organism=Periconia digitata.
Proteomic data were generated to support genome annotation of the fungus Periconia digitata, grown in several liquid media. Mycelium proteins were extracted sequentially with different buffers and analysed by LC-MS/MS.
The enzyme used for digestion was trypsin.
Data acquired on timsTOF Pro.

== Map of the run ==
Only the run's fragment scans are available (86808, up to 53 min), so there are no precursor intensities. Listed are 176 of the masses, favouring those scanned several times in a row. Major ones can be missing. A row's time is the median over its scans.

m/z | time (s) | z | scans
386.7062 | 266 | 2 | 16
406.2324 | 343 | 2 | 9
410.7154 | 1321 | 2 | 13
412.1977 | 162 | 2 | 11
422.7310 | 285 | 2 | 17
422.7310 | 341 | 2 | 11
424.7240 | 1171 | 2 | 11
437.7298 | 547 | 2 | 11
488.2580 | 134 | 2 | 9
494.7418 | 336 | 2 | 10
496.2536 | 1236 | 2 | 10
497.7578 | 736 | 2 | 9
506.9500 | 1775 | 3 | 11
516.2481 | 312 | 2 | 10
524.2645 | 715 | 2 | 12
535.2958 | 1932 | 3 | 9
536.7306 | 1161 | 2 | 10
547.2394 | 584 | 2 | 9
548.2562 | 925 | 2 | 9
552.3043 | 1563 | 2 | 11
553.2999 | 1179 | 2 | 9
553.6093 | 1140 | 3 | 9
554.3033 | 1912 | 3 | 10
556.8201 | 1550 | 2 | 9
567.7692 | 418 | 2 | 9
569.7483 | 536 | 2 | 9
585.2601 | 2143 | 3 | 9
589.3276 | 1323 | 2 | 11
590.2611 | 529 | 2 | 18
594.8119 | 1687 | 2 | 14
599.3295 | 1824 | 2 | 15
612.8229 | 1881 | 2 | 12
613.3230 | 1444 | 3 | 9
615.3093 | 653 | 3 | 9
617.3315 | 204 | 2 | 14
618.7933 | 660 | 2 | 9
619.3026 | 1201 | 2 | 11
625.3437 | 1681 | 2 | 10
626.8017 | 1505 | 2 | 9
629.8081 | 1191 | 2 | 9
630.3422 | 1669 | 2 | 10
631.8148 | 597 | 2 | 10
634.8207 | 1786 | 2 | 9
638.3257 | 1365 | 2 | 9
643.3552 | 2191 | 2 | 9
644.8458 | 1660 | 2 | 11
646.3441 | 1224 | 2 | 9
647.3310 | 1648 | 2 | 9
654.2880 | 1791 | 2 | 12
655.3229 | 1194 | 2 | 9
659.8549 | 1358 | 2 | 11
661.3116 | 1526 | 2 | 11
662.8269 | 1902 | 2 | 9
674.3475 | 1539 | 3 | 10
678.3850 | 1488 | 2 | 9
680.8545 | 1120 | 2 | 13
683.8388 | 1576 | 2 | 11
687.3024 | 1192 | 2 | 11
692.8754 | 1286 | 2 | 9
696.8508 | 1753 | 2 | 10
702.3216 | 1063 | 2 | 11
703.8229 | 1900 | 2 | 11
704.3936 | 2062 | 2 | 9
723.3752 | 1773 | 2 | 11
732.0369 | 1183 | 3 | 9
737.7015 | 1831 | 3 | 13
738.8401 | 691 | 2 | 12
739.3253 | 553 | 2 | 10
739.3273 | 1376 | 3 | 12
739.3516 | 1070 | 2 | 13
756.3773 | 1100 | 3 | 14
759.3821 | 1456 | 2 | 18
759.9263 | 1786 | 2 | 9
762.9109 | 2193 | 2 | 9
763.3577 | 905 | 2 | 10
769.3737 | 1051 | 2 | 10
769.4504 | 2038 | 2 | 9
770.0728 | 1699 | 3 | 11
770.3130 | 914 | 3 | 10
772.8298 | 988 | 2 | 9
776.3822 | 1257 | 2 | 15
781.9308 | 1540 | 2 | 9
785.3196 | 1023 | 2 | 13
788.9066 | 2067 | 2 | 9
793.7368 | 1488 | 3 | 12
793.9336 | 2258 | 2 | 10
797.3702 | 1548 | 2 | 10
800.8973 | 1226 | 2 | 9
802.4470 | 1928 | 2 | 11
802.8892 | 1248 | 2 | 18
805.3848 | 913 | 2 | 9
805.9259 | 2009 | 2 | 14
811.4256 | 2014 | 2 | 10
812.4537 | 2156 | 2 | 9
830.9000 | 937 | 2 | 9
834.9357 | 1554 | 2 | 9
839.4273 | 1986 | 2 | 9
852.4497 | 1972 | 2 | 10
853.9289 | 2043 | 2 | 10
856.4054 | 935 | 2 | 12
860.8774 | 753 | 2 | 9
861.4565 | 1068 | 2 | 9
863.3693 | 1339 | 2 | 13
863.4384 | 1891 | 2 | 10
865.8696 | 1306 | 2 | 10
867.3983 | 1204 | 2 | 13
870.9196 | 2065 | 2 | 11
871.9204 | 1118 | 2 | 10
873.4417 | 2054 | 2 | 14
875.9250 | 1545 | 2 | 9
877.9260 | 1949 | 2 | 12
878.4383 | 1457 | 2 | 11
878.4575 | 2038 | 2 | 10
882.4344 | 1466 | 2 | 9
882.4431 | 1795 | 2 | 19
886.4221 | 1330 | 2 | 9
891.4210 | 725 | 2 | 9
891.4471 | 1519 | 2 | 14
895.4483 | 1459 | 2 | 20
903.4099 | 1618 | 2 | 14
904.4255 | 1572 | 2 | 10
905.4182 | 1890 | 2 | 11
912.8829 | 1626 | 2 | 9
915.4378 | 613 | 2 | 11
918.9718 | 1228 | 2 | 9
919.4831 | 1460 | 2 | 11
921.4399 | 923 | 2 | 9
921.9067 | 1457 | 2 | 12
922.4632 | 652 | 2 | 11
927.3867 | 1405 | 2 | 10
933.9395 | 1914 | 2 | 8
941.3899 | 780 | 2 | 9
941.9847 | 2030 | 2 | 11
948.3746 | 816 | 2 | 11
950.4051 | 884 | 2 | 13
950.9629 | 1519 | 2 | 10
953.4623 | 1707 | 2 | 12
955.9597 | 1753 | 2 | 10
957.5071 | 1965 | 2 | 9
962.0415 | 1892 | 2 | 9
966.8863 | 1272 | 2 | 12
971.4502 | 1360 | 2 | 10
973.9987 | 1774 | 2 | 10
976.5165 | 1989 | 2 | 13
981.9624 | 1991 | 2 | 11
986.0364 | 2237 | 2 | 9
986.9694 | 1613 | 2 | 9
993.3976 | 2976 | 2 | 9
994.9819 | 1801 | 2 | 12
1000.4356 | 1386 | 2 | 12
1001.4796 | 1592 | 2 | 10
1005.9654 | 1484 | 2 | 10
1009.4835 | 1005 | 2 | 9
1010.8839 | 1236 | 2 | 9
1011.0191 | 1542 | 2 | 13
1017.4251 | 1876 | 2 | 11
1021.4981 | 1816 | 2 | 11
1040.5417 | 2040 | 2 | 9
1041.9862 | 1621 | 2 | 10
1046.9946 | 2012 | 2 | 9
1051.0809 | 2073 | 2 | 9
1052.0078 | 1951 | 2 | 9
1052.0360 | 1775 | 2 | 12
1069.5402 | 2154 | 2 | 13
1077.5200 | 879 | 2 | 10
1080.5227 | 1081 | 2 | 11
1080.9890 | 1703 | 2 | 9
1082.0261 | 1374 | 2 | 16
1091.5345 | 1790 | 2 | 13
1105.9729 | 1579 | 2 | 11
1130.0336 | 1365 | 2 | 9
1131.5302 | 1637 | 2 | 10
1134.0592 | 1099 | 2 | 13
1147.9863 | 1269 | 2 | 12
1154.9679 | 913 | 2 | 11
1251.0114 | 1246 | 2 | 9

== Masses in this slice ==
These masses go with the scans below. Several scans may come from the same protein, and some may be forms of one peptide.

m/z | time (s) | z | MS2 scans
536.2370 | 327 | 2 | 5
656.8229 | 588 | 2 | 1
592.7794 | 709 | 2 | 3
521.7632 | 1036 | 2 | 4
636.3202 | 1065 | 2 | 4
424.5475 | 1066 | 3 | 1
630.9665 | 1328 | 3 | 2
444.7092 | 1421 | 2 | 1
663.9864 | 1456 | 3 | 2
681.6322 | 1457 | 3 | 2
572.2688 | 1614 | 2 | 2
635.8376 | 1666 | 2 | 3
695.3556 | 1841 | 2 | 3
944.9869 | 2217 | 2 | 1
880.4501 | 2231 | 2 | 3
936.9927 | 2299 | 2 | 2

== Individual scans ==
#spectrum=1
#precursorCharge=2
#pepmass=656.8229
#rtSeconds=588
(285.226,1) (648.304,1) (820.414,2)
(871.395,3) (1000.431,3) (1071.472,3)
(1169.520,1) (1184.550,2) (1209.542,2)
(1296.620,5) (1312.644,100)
Peak annotations: 285.226 (a3), 820.414 (b7), 871.395 (y7), 1000.431 (y8), 1071.472 (y9), 1184.550 (y10), 1312.644 (p)
Candidate sequences:
#1 KLAESYQSMQK, fairly confident, 90%
From: Nascent polypeptide-associated complex subunit beta (PDIGIT_LOCUS12400, A0A9W4UM73)

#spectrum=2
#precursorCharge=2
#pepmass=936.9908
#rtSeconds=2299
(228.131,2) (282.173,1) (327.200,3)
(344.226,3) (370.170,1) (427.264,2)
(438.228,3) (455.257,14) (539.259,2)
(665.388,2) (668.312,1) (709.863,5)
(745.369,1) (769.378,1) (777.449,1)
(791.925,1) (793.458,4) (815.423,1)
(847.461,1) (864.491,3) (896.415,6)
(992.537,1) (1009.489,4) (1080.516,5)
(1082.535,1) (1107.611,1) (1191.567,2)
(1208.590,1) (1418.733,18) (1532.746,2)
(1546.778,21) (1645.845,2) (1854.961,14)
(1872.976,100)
Peak annotations: 228.131 (b2), 327.200 (b3), 427.264 (a4), 438.228 (b4-NH3), 455.257 (b4), 539.259 (y4), 665.388 (b6), 709.863 (y12(2+)), 793.458 (b7), 847.461 (b8-NH3), 864.491 (b8), 896.415 (y7), 1009.489 (y8), 1080.516 (y9), 1191.567 (y10-NH3), 1208.590 (y10), 1418.733 (y12), 1546.778 (y13), 1645.845 (y14), 1872.976 (p)
Candidate sequences:
#1 LNVQPIQAIEEVNMFK, confident, 99%
From: Nascent polypeptide-associated complex subunit beta (PDIGIT_LOCUS12400, A0A9W4UM73)

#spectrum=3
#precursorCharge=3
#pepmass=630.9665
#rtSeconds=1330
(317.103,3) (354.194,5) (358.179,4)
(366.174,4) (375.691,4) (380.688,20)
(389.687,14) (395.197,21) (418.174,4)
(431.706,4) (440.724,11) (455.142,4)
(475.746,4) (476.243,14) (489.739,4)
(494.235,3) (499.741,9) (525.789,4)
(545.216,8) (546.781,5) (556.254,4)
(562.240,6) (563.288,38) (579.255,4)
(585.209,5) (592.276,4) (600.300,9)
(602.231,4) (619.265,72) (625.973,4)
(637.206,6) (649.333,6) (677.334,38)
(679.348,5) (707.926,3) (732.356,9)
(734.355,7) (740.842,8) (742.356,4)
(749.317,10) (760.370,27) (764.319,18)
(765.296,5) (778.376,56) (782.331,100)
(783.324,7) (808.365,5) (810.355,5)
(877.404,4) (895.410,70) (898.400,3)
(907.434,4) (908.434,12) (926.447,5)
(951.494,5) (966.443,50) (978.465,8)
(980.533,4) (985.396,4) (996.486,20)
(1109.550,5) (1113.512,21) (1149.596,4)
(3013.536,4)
Peak annotations: 380.688 (b8-H2O(2+)), 389.687 (b8(2+)), 395.197 (b4), 489.739 (b10-H2O(2+)), 545.216 (y5-NH3), 546.781 (b11-NH3(2+)), 562.240 (y5), 563.288 (b6), 602.231 (y6-NH3), 619.265 (y6), 649.333 (a7), 677.334 (b7), 742.356 (b15-NH3(2+)), 760.370 (b8-H2O), 764.319 (y7-H2O), 765.296 (y7-NH3), 778.376 (b8), 782.331 (y7), 877.404 (y8-H2O), 895.410 (y8), 907.434 (b9-H2O), 908.434 (b9-NH3), 966.443 (y9), 978.465 (b10-H2O), 996.486 (b10), 1109.550 (b11), 1113.512 (y10)
Candidate sequences:
#1 HASVPANTFAIYGNGEDK, confident, 99%
From: Nascent polypeptide-associated complex subunit beta (PDIGIT_LOCUS12400, A0A9W4UM73)

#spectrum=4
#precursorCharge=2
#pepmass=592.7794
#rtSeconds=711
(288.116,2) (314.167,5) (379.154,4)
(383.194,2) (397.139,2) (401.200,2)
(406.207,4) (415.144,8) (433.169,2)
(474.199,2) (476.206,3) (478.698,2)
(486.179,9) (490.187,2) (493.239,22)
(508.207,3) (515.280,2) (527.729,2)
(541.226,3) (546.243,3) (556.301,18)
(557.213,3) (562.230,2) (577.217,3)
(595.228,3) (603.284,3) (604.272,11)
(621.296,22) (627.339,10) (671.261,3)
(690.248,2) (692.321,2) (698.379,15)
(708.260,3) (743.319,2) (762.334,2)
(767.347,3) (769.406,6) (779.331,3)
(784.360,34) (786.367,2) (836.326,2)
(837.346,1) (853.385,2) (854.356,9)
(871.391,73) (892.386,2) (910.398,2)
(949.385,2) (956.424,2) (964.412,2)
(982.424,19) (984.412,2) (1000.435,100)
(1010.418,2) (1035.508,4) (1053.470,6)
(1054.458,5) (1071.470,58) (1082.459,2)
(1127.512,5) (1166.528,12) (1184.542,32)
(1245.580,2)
Against scan 1, the neutral mass is about 128.09 Da lighter. Shared peaks include that scan's y7, y8 and y9. Shifted by that mass: that scan's b7 to 692.321 (b6 here).
Peak annotations: 288.116 (AES internal), 314.167 (b3), 383.194 (b4-H2O), 401.200 (b4), 406.207 (y3), 476.206 (y4-NH3), 493.239 (y4), 527.729 (y9-NH3(2+)), 546.243 (b5-H2O), 603.284 (y5-H2O), 604.272 (y5-NH3), 621.296 (y5), 692.321 (b6), 762.334 (b7-NH3), 784.360 (y6), 853.385 (y7-H2O), 854.356 (y7-NH3), 871.391 (y7), 892.386 (b8-H2O), 910.398 (b8), 982.424 (y8-H2O), 1000.435 (y8), 1053.470 (y9-H2O), 1054.458 (y9-NH3), 1071.470 (y9)
Candidate sequences:
#1 LAESYQSMQK, confident, 99%
From: Nascent polypeptide-associated complex subunit beta (PDIGIT_LOCUS12400, A0A9W4UM73)

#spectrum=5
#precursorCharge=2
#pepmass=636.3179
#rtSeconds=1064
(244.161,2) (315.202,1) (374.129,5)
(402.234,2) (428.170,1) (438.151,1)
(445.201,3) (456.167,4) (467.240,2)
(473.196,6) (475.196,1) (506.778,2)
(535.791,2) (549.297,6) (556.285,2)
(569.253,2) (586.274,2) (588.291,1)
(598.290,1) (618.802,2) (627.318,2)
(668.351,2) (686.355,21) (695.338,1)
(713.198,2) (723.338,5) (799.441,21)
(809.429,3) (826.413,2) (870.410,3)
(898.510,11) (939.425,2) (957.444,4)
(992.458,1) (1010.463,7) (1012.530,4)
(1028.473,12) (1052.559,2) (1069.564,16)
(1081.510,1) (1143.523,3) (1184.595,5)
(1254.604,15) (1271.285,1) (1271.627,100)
Peak annotations: 244.161 (y2), 315.202 (y3), 374.129 (b4), 402.234 (y4), 445.201 (a5), 456.167 (b5-NH3), 473.196 (b5), 506.778 (y9(2+)), 549.297 (y5), 569.253 (b6-NH3), 586.274 (b6), 627.318 (p-H2O(2+)), 668.351 (y6-H2O), 686.355 (y6), 695.338 (a7), 723.338 (b7), 799.441 (y7), 870.410 (b8), 898.510 (y8), 939.425 (b9-H2O), 957.444 (b9), 1010.463 (b10-H2O), 1028.473 (b10), 1052.559 (y10-NH3), 1069.564 (y10), 1184.595 (y11), 1271.627 (p)
Candidate sequences:
#1 SDGNVIHFSAPK, confident, 99%
From: Nascent polypeptide-associated complex subunit beta (PDIGIT_LOCUS12400, A0A9W4UM73)

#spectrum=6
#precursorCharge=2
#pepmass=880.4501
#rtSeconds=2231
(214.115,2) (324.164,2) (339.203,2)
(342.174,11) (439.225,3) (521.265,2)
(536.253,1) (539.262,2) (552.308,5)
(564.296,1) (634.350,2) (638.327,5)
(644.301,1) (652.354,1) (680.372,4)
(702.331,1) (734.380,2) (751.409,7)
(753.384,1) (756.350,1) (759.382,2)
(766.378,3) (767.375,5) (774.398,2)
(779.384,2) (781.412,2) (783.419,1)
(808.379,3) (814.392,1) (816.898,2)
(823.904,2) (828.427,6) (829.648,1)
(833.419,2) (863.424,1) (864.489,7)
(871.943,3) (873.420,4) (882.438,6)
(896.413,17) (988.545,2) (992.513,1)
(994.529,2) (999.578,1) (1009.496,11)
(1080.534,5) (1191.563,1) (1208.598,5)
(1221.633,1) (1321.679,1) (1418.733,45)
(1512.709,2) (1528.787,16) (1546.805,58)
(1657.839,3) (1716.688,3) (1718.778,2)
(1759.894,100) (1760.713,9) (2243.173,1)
Compared with scan 2, this peptide measures about 113.08 Da lighter. Recurring here: scan 2's y4, y7, y8, y9, y10, y12 and y13. Moved by the same mass: scan 2's b3 to 214.115 (b2 here), b4 to 342.174 (b3 here), b6 to 552.308 (b5 here), b7 to 680.372 (b6 here), b8 to 751.409 (b7 here).
Peak annotations: 214.115 (b2), 324.164 (b3-H2O), 339.203 (QPI internal), 342.174 (b3), 439.225 (b4), 539.262 (y4), 552.308 (b5), 638.327 (y5), 680.372 (b6), 734.380 (b7-NH3), 751.409 (b7), 767.375 (y6), 864.489 (b8), 871.943 (p-NH3(2+)), 896.413 (y7), 1009.496 (y8), 1080.534 (y9), 1191.563 (y10-NH3), 1208.598 (y10), 1221.633 (b11), 1321.679 (y11), 1418.733 (y12), 1528.787 (y13-H2O), 1546.805 (y13), 1759.894 (p)
Candidate sequences:
#1 NVQPIQAIEEVNMFK, confident, 99%
From: Nascent polypeptide-associated complex subunit beta (PDIGIT_LOCUS12400, A0A9W4UM73)

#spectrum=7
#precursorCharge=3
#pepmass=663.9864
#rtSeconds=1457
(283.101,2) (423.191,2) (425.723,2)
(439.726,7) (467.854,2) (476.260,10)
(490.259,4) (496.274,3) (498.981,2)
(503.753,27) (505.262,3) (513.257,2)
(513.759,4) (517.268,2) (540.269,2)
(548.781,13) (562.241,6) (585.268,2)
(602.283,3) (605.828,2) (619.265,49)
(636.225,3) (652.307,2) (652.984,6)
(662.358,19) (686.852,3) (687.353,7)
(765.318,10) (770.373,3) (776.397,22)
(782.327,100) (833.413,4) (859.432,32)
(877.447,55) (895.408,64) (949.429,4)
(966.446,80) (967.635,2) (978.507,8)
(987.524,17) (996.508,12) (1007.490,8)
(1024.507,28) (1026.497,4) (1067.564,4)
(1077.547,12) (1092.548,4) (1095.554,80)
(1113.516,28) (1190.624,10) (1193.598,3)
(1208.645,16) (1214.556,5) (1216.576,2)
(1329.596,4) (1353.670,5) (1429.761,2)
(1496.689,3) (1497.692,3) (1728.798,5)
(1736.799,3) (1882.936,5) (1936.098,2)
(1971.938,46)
Against scan 3, this peptide measures about 99.06 Da heavier. Recurring here: that scan's y5, y6, y7, y8, y9 and y10. Shifted by that mass: scan 3's b6 to 662.358 (b7 here), b7 to 776.397 (b8 here), b8 to 877.447 (b9 here), b10 to 1095.554 (b11 here).
Peak annotations: 476.260 (b5-H2O), 503.753 (b10-H2O(2+)), 562.241 (y5), 619.265 (y6), 662.358 (b7), 776.397 (b8), 782.327 (y7), 859.432 (b9-H2O), 877.447 (b9), 895.408 (y8), 949.429 (y9-NH3), 966.446 (y9), 1007.490 (b10-NH3), 1024.507 (b10), 1077.547 (b11-H2O), 1095.554 (b11), 1113.516 (y10), 1190.624 (b12-H2O), 1208.645 (b12), 1214.556 (y11), 1353.670 (b13-H2O), 1496.689 (y14), 1497.692 (y14 iso1), 1736.799 (y17-NH3)
Candidate sequences:
#1 VHASVPANTFAIYGNGEDK, confident, 99%
From: Nascent polypeptide-associated complex subunit beta (PDIGIT_LOCUS12400, A0A9W4UM73)

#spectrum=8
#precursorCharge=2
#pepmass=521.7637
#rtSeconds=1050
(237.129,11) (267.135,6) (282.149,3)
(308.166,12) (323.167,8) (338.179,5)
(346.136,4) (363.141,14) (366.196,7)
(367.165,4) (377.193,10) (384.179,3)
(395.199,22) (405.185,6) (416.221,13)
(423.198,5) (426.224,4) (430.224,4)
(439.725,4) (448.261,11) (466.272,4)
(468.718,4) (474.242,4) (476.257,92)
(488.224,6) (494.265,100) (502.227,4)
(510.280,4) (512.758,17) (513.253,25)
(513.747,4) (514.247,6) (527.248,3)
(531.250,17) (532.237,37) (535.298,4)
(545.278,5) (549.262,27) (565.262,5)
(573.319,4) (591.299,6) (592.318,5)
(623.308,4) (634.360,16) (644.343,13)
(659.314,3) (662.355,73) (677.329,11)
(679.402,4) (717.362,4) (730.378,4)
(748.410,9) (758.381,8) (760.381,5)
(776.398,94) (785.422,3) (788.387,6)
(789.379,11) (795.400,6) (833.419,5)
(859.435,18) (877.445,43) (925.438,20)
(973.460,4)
Compared with scan 7, the neutral mass is about 947.42 Da lighter. Shared peaks include that scan's b7, b8 and b9. Moved by the same mass: that scan's y11 to 267.135 (y2 here), y14 to 549.262 (y5 here).
Peak annotations: 237.129 (b2), 267.135 (y2), 308.166 (b3), 377.193 (b4-H2O), 395.199 (b4), 430.224 (b9-H2O(2+)), 466.272 (a5), 476.257 (b5-H2O), 494.265 (b5), 512.758 (p-H2O(2+)), 513.253 (p-NH3(2+)), 531.250 (y5-H2O), 532.237 (y5-NH3), 549.262 (y5), 634.360 (a7), 644.343 (b7-H2O), 662.355 (b7), 758.381 (b8-H2O), 776.398 (b8), 788.387 (y8-H2O), 789.379 (y8-NH3), 859.435 (b9-H2O), 877.445 (b9), 925.438 (y9-H2O)
Candidate sequences:
#1 VHASVPANTF, confident, 99%
From: Nascent polypeptide-associated complex subunit beta (PDIGIT_LOCUS12400, A0A9W4UM73)

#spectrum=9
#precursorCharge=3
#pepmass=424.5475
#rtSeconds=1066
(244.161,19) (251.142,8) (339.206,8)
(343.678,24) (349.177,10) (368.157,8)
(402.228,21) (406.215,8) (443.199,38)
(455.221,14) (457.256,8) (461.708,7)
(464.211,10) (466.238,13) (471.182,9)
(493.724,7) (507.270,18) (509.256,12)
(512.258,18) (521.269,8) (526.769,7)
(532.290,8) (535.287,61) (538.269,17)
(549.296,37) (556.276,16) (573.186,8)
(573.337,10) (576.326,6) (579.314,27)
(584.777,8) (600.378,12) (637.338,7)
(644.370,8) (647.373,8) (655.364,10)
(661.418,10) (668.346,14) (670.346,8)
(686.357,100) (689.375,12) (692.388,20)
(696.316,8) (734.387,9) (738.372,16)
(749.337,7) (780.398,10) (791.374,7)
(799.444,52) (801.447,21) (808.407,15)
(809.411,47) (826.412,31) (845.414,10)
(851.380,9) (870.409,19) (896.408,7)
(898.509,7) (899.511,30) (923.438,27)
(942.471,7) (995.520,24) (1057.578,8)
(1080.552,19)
The same neutral mass as scan 5, at another charge and at about the same time. Recurring here: that scan's b8, y2, y4, y5, y6, y7 and y8.
Peak annotations: 244.161 (y2), 343.678 (y6(2+)), 402.228 (y4), 443.199 (HFSA internal), 526.769 (y10-NH3(2+)), 535.287 (y10(2+)), 549.296 (y5), 668.346 (y6-H2O), 686.357 (y6), 799.444 (y7), 870.409 (b8), 898.509 (y8), 995.520 (y9-NH3)
Candidate sequences:
#1 SDGNVIHFSAPK, confident, 99%
From: Nascent polypeptide-associated complex subunit beta (PDIGIT_LOCUS12400, A0A9W4UM73)

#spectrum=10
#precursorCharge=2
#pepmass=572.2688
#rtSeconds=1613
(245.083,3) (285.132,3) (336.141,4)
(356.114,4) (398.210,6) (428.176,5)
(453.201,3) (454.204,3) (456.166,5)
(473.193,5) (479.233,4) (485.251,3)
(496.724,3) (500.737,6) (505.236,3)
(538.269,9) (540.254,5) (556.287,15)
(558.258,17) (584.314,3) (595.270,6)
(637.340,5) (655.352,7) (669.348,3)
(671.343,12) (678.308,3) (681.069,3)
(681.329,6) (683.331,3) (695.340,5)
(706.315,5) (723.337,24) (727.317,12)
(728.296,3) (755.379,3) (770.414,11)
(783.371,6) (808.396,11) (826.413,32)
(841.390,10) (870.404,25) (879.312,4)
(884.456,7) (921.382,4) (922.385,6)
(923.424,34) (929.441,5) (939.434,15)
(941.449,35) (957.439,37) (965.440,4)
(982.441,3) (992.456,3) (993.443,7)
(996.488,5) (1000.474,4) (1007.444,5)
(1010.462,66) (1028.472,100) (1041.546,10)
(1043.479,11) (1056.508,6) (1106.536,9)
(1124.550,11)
Against scan 9, the neutral mass is about 128.10 Da lighter. Shared peaks include scan 9's b8. Moved by the same mass: that scan's y6 to 558.258 (y5 here), y7 to 671.343 (y6 here), y8 to 770.414 (y7 here).
Peak annotations: 285.132 (HF internal), 356.114 (b4-H2O), 456.166 (b5-NH3), 473.193 (b5), 479.233 (b9(2+)), 485.251 (IHFS internal), 540.254 (y5-H2O), 558.258 (y5), 671.343 (y6), 695.340 (a7), 706.315 (b7-NH3), 723.337 (b7), 770.414 (y7), 870.404 (b8), 884.456 (y8), 929.441 (a9), 939.434 (b9-H2O), 957.439 (b9), 1000.474 (a10), 1010.462 (b10-H2O), 1028.472 (b10), 1056.508 (y10)
Candidate sequences:
#1 SDGNVIHFSAP, confident, 99%
From: Nascent polypeptide-associated complex subunit beta (PDIGIT_LOCUS12400, A0A9W4UM73)

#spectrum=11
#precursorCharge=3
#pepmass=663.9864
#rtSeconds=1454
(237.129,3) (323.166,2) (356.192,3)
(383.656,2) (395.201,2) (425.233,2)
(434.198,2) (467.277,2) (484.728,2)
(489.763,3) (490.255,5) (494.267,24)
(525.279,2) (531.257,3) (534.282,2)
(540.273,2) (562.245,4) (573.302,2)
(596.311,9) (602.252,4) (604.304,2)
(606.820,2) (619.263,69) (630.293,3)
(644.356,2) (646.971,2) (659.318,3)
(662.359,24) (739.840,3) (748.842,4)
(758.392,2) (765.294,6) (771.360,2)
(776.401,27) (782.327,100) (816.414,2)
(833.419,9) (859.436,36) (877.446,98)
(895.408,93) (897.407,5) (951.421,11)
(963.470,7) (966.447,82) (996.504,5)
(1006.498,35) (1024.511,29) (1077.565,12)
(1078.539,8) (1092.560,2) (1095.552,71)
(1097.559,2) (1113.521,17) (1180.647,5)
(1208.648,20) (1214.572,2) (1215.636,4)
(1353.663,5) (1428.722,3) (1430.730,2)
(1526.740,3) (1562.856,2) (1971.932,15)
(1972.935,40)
Same precursor as scan 7 and at about the same time. Shared peaks include scan 7's b12, y5, y6, y7, y8, y9, y10 and y11.
Peak annotations: 237.129 (b2), 395.201 (b4), 434.198 (ANTF internal), 494.267 (b5), 531.257 (PANTF internal), 562.245 (y5), 573.302 (b6-H2O), 596.311 (b12-NH3(2+)), 619.263 (y6), 644.356 (b7-H2O), 662.359 (b7), 739.840 (y14-H2O(2+)), 748.842 (y14(2+)), 758.392 (b8-H2O), 765.294 (y7-NH3), 776.401 (b8), 782.327 (y7), 859.436 (b9-H2O), 877.446 (b9), 895.408 (y8), 966.447 (y9), 1006.498 (b10-H2O), 1024.511 (b10), 1078.539 (b11-NH3), 1095.552 (b11), 1113.521 (y10), 1180.647 (a12), 1208.648 (b12), 1214.572 (y11), 1428.722 (b14)
Candidate sequences:
#1 VHASVPANTFAIYGNGEDK, confident, 99%
From: Nascent polypeptide-associated complex subunit beta (PDIGIT_LOCUS12400, A0A9W4UM73)

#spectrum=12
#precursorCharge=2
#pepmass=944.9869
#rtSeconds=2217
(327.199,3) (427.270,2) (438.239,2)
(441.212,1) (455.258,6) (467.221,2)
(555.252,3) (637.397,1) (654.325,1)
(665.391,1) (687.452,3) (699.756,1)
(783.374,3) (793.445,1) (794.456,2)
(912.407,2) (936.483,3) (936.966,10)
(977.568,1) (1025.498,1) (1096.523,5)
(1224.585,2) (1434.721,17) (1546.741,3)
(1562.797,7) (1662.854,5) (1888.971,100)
Against scan 2, this peptide measures about 15.99 Da heavier. Shared peaks include scan 2's b3, b4, b6 and b7. Moved by the same mass: scan 2's y4 to 555.252, y7 to 912.407, y8 to 1025.498, y9 to 1096.523, y10 to 1224.585.
Peak annotations: 327.199 (b3), 438.239 (b4-NH3), 441.212 (y3), 455.258 (b4), 555.252 (y4), 637.397 (a6), 654.325 (y5), 665.391 (b6), 783.374 (y6), 793.445 (b7), 912.407 (y7), 936.483 (p-NH3(2+)), 977.568 (b9), 1025.498 (y8), 1096.523 (y9), 1224.585 (y10), 1434.721 (y12), 1562.797 (y13), 1888.971 (p)
Candidate sequences:
#1 LNVQPIQAIEEVNM(ox)FK, confident, 99%
From: Nascent polypeptide-associated complex subunit beta (PDIGIT_LOCUS12400, A0A9W4UM73)

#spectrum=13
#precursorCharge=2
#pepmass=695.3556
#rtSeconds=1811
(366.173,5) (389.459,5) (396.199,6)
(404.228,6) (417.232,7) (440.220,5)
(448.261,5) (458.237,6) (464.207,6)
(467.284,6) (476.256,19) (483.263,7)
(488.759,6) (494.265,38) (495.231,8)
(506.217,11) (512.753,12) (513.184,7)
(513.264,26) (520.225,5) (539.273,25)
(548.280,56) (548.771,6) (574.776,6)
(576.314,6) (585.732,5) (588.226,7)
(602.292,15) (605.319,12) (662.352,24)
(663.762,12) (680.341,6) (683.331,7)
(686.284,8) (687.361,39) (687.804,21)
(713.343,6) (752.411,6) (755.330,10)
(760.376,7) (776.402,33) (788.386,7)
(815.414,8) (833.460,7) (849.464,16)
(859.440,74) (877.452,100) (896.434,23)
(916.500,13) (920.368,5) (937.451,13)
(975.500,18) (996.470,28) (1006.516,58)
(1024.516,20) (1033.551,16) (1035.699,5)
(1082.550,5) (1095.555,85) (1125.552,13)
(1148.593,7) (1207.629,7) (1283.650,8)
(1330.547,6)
Against scan 8, this peptide measures about 347.18 Da heavier. The peaks in common include scan 8's b5, b7, b8 and b9. Shifted by that mass: that scan's y5 to 896.434 (y8 here).
Peak annotations: 476.256 (b5-H2O), 494.265 (b5), 513.264 (y4), 539.273 (b11-H2O(2+)), 548.280 (b11(2+)), 602.292 (PANTFA internal), 662.352 (b7), 776.402 (b8), 859.440 (b9-H2O), 877.452 (b9), 896.434 (y8), 1006.516 (b10-H2O), 1024.516 (b10), 1082.550 (y10), 1095.555 (b11)
Candidate sequences:
#1 VHASVPANTFAIY, confident, 99%
From: Nascent polypeptide-associated complex subunit beta (PDIGIT_LOCUS12400, A0A9W4UM73)

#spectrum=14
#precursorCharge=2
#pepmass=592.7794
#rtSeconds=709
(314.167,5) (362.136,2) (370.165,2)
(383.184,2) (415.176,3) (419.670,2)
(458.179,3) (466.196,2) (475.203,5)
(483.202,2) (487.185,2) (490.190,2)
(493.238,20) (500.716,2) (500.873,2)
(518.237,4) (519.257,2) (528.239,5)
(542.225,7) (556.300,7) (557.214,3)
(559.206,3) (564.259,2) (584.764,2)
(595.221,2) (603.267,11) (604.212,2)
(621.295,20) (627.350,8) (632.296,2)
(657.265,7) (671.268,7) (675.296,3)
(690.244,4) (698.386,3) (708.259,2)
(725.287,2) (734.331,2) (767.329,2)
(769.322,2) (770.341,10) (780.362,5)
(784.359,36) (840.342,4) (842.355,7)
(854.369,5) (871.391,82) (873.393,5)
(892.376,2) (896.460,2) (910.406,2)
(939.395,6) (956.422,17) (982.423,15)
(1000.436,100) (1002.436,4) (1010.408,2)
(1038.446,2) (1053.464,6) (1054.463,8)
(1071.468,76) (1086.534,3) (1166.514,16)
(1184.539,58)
The same precursor as scan 4 and at about the same time. Shared peaks include that scan's b3, y4, y5, y6, y7, y8 and y9.
Peak annotations: 314.167 (b3), 383.184 (b4-H2O), 493.238 (y4), 500.716 (y8(2+)), 564.259 (b5), 621.295 (y5), 675.296 (b6-NH3), 767.329 (y6-NH3), 784.359 (y6), 854.369 (y7-NH3), 871.391 (y7), 892.376 (b8-H2O), 982.423 (y8-H2O), 1000.436 (y8), 1038.446 (b9), 1053.464 (y9-H2O), 1054.463 (y9-H2O iso1), 1071.468 (y9)
Candidate sequences:
#1 LAESYQSMQK, confident, 99%
From: Nascent polypeptide-associated complex subunit beta (PDIGIT_LOCUS12400, A0A9W4UM73)
Likely also present: EVWVEHDDR, charge 2, m/z 592.77; its peaks: 542.225 (y4), 671.268 (y5), 780.362 (b6), 1010.408 (b8)

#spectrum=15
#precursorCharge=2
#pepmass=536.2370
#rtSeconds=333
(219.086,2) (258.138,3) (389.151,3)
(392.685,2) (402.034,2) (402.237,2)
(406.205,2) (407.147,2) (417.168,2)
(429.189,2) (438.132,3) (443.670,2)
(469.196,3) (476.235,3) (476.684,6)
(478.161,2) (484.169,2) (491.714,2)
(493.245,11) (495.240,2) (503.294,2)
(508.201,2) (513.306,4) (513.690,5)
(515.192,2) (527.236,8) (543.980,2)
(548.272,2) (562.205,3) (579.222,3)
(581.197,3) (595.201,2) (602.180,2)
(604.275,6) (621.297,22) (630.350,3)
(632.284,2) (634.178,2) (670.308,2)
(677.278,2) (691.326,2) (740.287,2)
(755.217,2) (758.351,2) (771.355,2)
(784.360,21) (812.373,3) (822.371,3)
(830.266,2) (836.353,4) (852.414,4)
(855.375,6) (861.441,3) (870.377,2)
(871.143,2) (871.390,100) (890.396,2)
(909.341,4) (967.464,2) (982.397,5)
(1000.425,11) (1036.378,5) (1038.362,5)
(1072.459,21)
Compared with scan 4, this peptide measures about 113.08 Da lighter. Recurring here: that scan's y3, y4, y5, y6, y7 and y8.
Peak annotations: 258.138 (y2-NH3), 392.685 (y6(2+)), 406.205 (y3), 491.714 (y8-H2O(2+)), 493.245 (y4), 508.201 (ESYQ internal), 527.236 (p-H2O(2+)), 562.205 (b5-NH3), 604.275 (y5-NH3), 621.297 (y5), 784.360 (y6), 871.390 (y7), 1000.425 (y8)
Candidate sequences:
#1 AESYQSMQK, confident, 99%
From: Nascent polypeptide-associated complex subunit beta (PDIGIT_LOCUS12400, A0A9W4UM73)

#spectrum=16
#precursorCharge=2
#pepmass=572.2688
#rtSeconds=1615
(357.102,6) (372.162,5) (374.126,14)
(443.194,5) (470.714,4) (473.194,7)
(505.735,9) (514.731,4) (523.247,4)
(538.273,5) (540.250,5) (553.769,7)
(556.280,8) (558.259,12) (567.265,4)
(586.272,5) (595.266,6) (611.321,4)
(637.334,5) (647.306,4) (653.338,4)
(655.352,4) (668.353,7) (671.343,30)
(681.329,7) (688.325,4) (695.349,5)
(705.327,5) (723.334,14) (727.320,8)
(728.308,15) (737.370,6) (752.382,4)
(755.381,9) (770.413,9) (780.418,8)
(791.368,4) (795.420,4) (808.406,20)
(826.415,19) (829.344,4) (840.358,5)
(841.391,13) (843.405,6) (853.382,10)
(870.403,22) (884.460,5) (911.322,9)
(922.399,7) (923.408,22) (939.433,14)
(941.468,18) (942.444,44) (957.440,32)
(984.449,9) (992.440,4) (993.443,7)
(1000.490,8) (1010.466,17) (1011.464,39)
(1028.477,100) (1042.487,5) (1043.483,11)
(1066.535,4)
Same precursor as scan 10 and at about the same time. Recurring here: that scan's b7, b8, b9, b10, y5, y6, y7 and y8.
Peak annotations: 357.102 (b4-NH3), 372.162 (HFS internal), 374.126 (b4), 470.714 (b9-NH3(2+)), 473.194 (b5), 505.735 (b10-H2O(2+)), 514.731 (b10(2+)), 540.250 (y5-H2O), 558.259 (y5), 586.272 (b6), 653.338 (y6-H2O), 671.343 (y6), 705.327 (b7-H2O), 723.334 (b7), 770.413 (y7), 853.382 (b8-NH3), 870.403 (b8), 884.460 (y8), 939.433 (b9-H2O), 941.468 (y9), 957.440 (b9), 1010.466 (b10-H2O), 1028.477 (b10)
Candidate sequences:
#1 SDGNVIHFSAP, confident, 99%
From: Nascent polypeptide-associated complex subunit beta (PDIGIT_LOCUS12400, A0A9W4UM73)

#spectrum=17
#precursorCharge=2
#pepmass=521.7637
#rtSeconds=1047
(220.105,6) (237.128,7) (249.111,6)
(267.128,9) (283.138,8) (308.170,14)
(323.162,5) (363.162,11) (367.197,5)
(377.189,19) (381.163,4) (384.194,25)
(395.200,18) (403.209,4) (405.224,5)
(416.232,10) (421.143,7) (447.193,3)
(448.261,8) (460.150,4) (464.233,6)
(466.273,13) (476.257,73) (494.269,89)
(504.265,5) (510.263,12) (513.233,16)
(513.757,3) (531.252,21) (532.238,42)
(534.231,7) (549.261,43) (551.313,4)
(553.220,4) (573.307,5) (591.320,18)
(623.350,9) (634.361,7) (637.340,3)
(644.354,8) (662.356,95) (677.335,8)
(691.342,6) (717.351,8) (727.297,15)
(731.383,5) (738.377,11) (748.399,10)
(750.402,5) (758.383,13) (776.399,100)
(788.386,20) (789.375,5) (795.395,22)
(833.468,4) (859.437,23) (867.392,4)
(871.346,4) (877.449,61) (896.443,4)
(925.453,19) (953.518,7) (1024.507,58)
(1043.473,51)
Same precursor as scan 8 and at about the same time. The peaks in common include scan 8's b3, b4, b5, b7, b8, b9, y2 and y5.
Peak annotations: 267.128 (y2), 283.138 (PAN internal), 308.170 (b3), 363.162 (y3-H2O), 377.189 (b4-H2O), 395.200 (b4), 466.273 (a5), 476.257 (b5-H2O), 494.269 (b5), 531.252 (y5-H2O), 532.238 (y5-NH3), 549.261 (y5), 573.307 (b6-H2O), 591.320 (b6), 634.361 (a7), 662.356 (b7), 717.351 (y7-H2O), 748.399 (a8), 758.383 (b8-H2O), 776.399 (b8), 788.386 (y8-H2O), 789.375 (y8-NH3), 859.437 (b9-H2O), 877.449 (b9), 925.453 (y9-H2O)
Candidate sequences:
#1 VHASVPANTF, confident, 99%
From: Nascent polypeptide-associated complex subunit beta (PDIGIT_LOCUS12400, A0A9W4UM73)

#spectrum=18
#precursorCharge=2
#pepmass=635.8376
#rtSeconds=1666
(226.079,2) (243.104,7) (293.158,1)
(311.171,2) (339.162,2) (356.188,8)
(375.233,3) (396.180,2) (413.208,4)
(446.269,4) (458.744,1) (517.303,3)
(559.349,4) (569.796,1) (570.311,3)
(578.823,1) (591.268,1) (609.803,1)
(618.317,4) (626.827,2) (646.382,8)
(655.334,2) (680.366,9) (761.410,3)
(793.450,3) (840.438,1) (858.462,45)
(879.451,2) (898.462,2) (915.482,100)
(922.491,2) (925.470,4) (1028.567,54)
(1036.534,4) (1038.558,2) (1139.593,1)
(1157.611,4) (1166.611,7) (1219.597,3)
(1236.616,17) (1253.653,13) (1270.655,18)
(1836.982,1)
Peak annotations: 226.079 (b2-NH3), 243.104 (b2), 339.162 (b3-NH3), 356.188 (b3), 375.233 (y3), 396.180 (b4-NH3), 413.208 (b4), 446.269 (y4), 559.349 (y5), 578.823 (y11(2+)), 626.827 (p-H2O(2+)), 646.382 (y6), 761.410 (y7), 858.462 (y8), 898.462 (y9-NH3), 915.482 (y9), 1028.567 (y10), 1139.593 (y11-NH3)
Candidate sequences:
#1 NQLGPDSLASLR, confident, 99%
From: Nascent polypeptide-associated complex subunit beta (PDIGIT_LOCUS12400, A0A9W4UM73)

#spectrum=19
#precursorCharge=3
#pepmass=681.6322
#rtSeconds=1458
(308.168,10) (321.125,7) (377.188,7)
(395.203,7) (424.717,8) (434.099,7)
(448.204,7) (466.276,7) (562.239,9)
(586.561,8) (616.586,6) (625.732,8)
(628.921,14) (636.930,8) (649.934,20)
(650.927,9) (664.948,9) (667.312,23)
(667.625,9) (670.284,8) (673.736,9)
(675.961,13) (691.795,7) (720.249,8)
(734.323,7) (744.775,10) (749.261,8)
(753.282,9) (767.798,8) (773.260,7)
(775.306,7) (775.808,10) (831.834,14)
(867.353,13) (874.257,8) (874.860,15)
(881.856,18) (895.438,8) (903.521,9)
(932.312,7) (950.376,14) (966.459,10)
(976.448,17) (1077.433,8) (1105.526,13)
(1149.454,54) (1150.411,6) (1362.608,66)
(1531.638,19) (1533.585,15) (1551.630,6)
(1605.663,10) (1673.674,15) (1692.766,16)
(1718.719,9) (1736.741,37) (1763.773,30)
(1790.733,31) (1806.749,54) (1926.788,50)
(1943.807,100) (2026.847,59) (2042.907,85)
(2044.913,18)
Peak annotations: no ion series assigned
Candidate sequences: unknown

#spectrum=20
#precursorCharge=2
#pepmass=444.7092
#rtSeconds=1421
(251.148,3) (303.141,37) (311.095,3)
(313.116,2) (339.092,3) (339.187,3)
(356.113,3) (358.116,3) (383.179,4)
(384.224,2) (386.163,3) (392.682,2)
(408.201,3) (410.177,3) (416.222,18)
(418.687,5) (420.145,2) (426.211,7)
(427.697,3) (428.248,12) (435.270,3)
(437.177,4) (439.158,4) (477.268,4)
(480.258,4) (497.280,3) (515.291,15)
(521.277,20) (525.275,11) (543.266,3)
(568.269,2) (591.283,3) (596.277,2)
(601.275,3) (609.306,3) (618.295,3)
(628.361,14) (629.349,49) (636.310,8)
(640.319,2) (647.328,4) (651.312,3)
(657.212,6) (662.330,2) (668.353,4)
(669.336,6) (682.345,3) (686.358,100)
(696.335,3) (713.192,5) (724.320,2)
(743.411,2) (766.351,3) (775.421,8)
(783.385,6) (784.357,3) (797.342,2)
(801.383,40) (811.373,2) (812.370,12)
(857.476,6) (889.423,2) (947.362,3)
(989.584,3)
Against scan 10, the neutral mass is about 255.12 Da lighter. Shifted by that mass: scan 10's y5 to 303.141 (y2 here), y6 to 416.222 (y3 here), y7 to 515.291 (y4 here), y8 to 629.349 (y5 here), y10 to 801.383 (y7 here).
Peak annotations: 251.148 (IH internal), 303.141 (y2), 356.113 (b4-H2O), 386.163 (DGNV internal), 392.682 (y7-NH3(2+)), 416.222 (y3), 497.280 (y4-H2O), 515.291 (y4), 568.269 (b6-H2O), 629.349 (y5), 669.336 (y6-NH3), 686.358 (y6), 783.385 (y7-H2O), 784.357 (y7-NH3), 801.383 (y7)
Candidate sequences:
#1 SDGNVIHF, confident, 99%
From: Nascent polypeptide-associated complex subunit beta (PDIGIT_LOCUS12400, A0A9W4UM73)

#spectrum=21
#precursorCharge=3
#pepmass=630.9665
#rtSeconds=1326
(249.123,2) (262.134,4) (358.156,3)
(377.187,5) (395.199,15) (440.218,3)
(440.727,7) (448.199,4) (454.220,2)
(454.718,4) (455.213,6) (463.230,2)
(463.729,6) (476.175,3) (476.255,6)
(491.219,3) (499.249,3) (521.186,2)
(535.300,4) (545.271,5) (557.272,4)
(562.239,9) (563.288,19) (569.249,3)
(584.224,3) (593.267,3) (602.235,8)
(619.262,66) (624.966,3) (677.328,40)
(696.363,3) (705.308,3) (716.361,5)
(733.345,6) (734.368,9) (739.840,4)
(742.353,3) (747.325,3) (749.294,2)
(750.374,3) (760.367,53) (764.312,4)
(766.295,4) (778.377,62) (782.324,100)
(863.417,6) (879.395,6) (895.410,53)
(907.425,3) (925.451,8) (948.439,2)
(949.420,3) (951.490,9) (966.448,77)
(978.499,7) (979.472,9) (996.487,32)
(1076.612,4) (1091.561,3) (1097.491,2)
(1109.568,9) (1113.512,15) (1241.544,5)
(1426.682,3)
Same precursor as scan 3 and at about the same time. Recurring here: scan 3's b10, b11, y5, y6, y7, y8, y9 and y10.
Peak annotations: 249.123 (TF internal), 262.134 (y2), 377.187 (b4-H2O), 395.199 (b4), 448.199 (y4), 454.220 (b9-H2O(2+)), 454.718 (b9-NH3(2+)), 463.230 (b9(2+)), 545.271 (b6-H2O), 557.272 (y10(2+)), 562.239 (y5), 563.288 (b6), 602.235 (y6-NH3), 619.262 (y6), 624.966 (p-H2O(3+)), 677.328 (b7), 739.840 (y14-H2O(2+)), 742.353 (b15-NH3(2+)), 760.367 (b8-H2O), 764.312 (y7-H2O), 778.377 (b8), 782.324 (y7), 895.410 (y8), 907.425 (b9-H2O), 925.451 (b9), 948.439 (y9-H2O), 949.420 (y9-NH3), 966.448 (y9), 979.472 (b10-NH3), 996.487 (b10), 1091.561 (b11-H2O), 1109.568 (b11), 1113.512 (y10), 1426.682 (b14-NH3)
Candidate sequences:
#1 HASVPANTFAIYGNGEDK, confident, 99%
From: Nascent polypeptide-associated complex subunit beta (PDIGIT_LOCUS12400, A0A9W4UM73)

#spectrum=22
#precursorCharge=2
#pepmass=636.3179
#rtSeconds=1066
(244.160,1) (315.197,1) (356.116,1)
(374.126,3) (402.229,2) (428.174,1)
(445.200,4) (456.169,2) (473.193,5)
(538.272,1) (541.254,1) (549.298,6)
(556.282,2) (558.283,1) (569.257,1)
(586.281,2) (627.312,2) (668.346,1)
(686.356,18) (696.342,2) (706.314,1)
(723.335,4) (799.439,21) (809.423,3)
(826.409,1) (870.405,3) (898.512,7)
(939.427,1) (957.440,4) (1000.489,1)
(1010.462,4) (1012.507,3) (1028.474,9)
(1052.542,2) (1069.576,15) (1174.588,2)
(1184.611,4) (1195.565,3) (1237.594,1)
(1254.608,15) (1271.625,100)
The same precursor as scan 5 and at about the same time. The peaks in common include scan 5's y3, y4, y5, y6, y7, y8, y10 and y11.
Peak annotations: 244.160 (y2), 315.197 (y3), 356.116 (b4-H2O), 374.126 (b4), 402.229 (y4), 445.200 (a5), 456.169 (b5-NH3), 473.193 (b5), 549.298 (y5), 558.283 (a6), 569.257 (b6-NH3), 586.281 (b6), 627.312 (p-H2O(2+)), 668.346 (y6-H2O), 686.356 (y6), 706.314 (b7-NH3), 723.335 (b7), 799.439 (y7), 870.405 (b8), 898.512 (y8), 939.427 (b9-H2O), 957.440 (b9), 1010.462 (b10-H2O), 1028.474 (b10), 1052.542 (y10-NH3), 1069.576 (y10), 1184.611 (y11), 1271.625 (p)
Candidate sequences:
#1 SDGNVIHFSAPK, confident, 99%
From: Nascent polypeptide-associated complex subunit beta (PDIGIT_LOCUS12400, A0A9W4UM73)

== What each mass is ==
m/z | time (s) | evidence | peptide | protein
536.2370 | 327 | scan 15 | AESYQSMQK | Nascent polypeptide-associated complex subunit beta (A0A9W4UM73)
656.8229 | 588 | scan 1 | KLAESYQSMQK | Nascent polypeptide-associated complex subunit beta (A0A9W4UM73)
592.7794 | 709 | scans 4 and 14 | LAESYQSMQK | Nascent polypeptide-associated complex subunit beta (A0A9W4UM73)
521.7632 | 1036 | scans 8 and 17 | VHASVPANTF | Nascent polypeptide-associated complex subunit beta (A0A9W4UM73)
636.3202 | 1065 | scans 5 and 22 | SDGNVIHFSAPK | Nascent polypeptide-associated complex subunit beta (A0A9W4UM73)
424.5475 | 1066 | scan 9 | SDGNVIHFSAPK | Nascent polypeptide-associated complex subunit beta (A0A9W4UM73)
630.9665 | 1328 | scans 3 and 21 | HASVPANTFAIYGNGEDK | Nascent polypeptide-associated complex subunit beta (A0A9W4UM73)
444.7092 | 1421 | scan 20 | SDGNVIHF | Nascent polypeptide-associated complex subunit beta (A0A9W4UM73)
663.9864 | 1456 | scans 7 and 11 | VHASVPANTFAIYGNGEDK | Nascent polypeptide-associated complex subunit beta (A0A9W4UM73)
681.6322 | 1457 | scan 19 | unknown | -
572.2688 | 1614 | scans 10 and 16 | SDGNVIHFSAP | Nascent polypeptide-associated complex subunit beta (A0A9W4UM73)
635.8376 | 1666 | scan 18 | NQLGPDSLASLR | Nascent polypeptide-associated complex subunit beta (A0A9W4UM73)
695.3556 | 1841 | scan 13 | VHASVPANTFAIY | Nascent polypeptide-associated complex subunit beta (A0A9W4UM73)
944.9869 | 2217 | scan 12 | LNVQPIQAIEEVNM(ox)FK | Nascent polypeptide-associated complex subunit beta (A0A9W4UM73)
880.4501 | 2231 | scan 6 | NVQPIQAIEEVNMFK | Nascent polypeptide-associated complex subunit beta (A0A9W4UM73)
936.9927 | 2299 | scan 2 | LNVQPIQAIEEVNMFK | Nascent polypeptide-associated complex subunit beta (A0A9W4UM73)

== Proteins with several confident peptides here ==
- Scans 1, 2, 3, 4, 5, 6, 7, 8, 9, 10, 11, 12, 13, 14, 15, 16, 17, 18, 20, 21 and 22: 13 peptides of Nascent polypeptide-associated complex subunit beta (PDIGIT_LOCUS12400, A0A9W4UM73). These scans cover residues 73-119 and 130-152 of its 184 residues.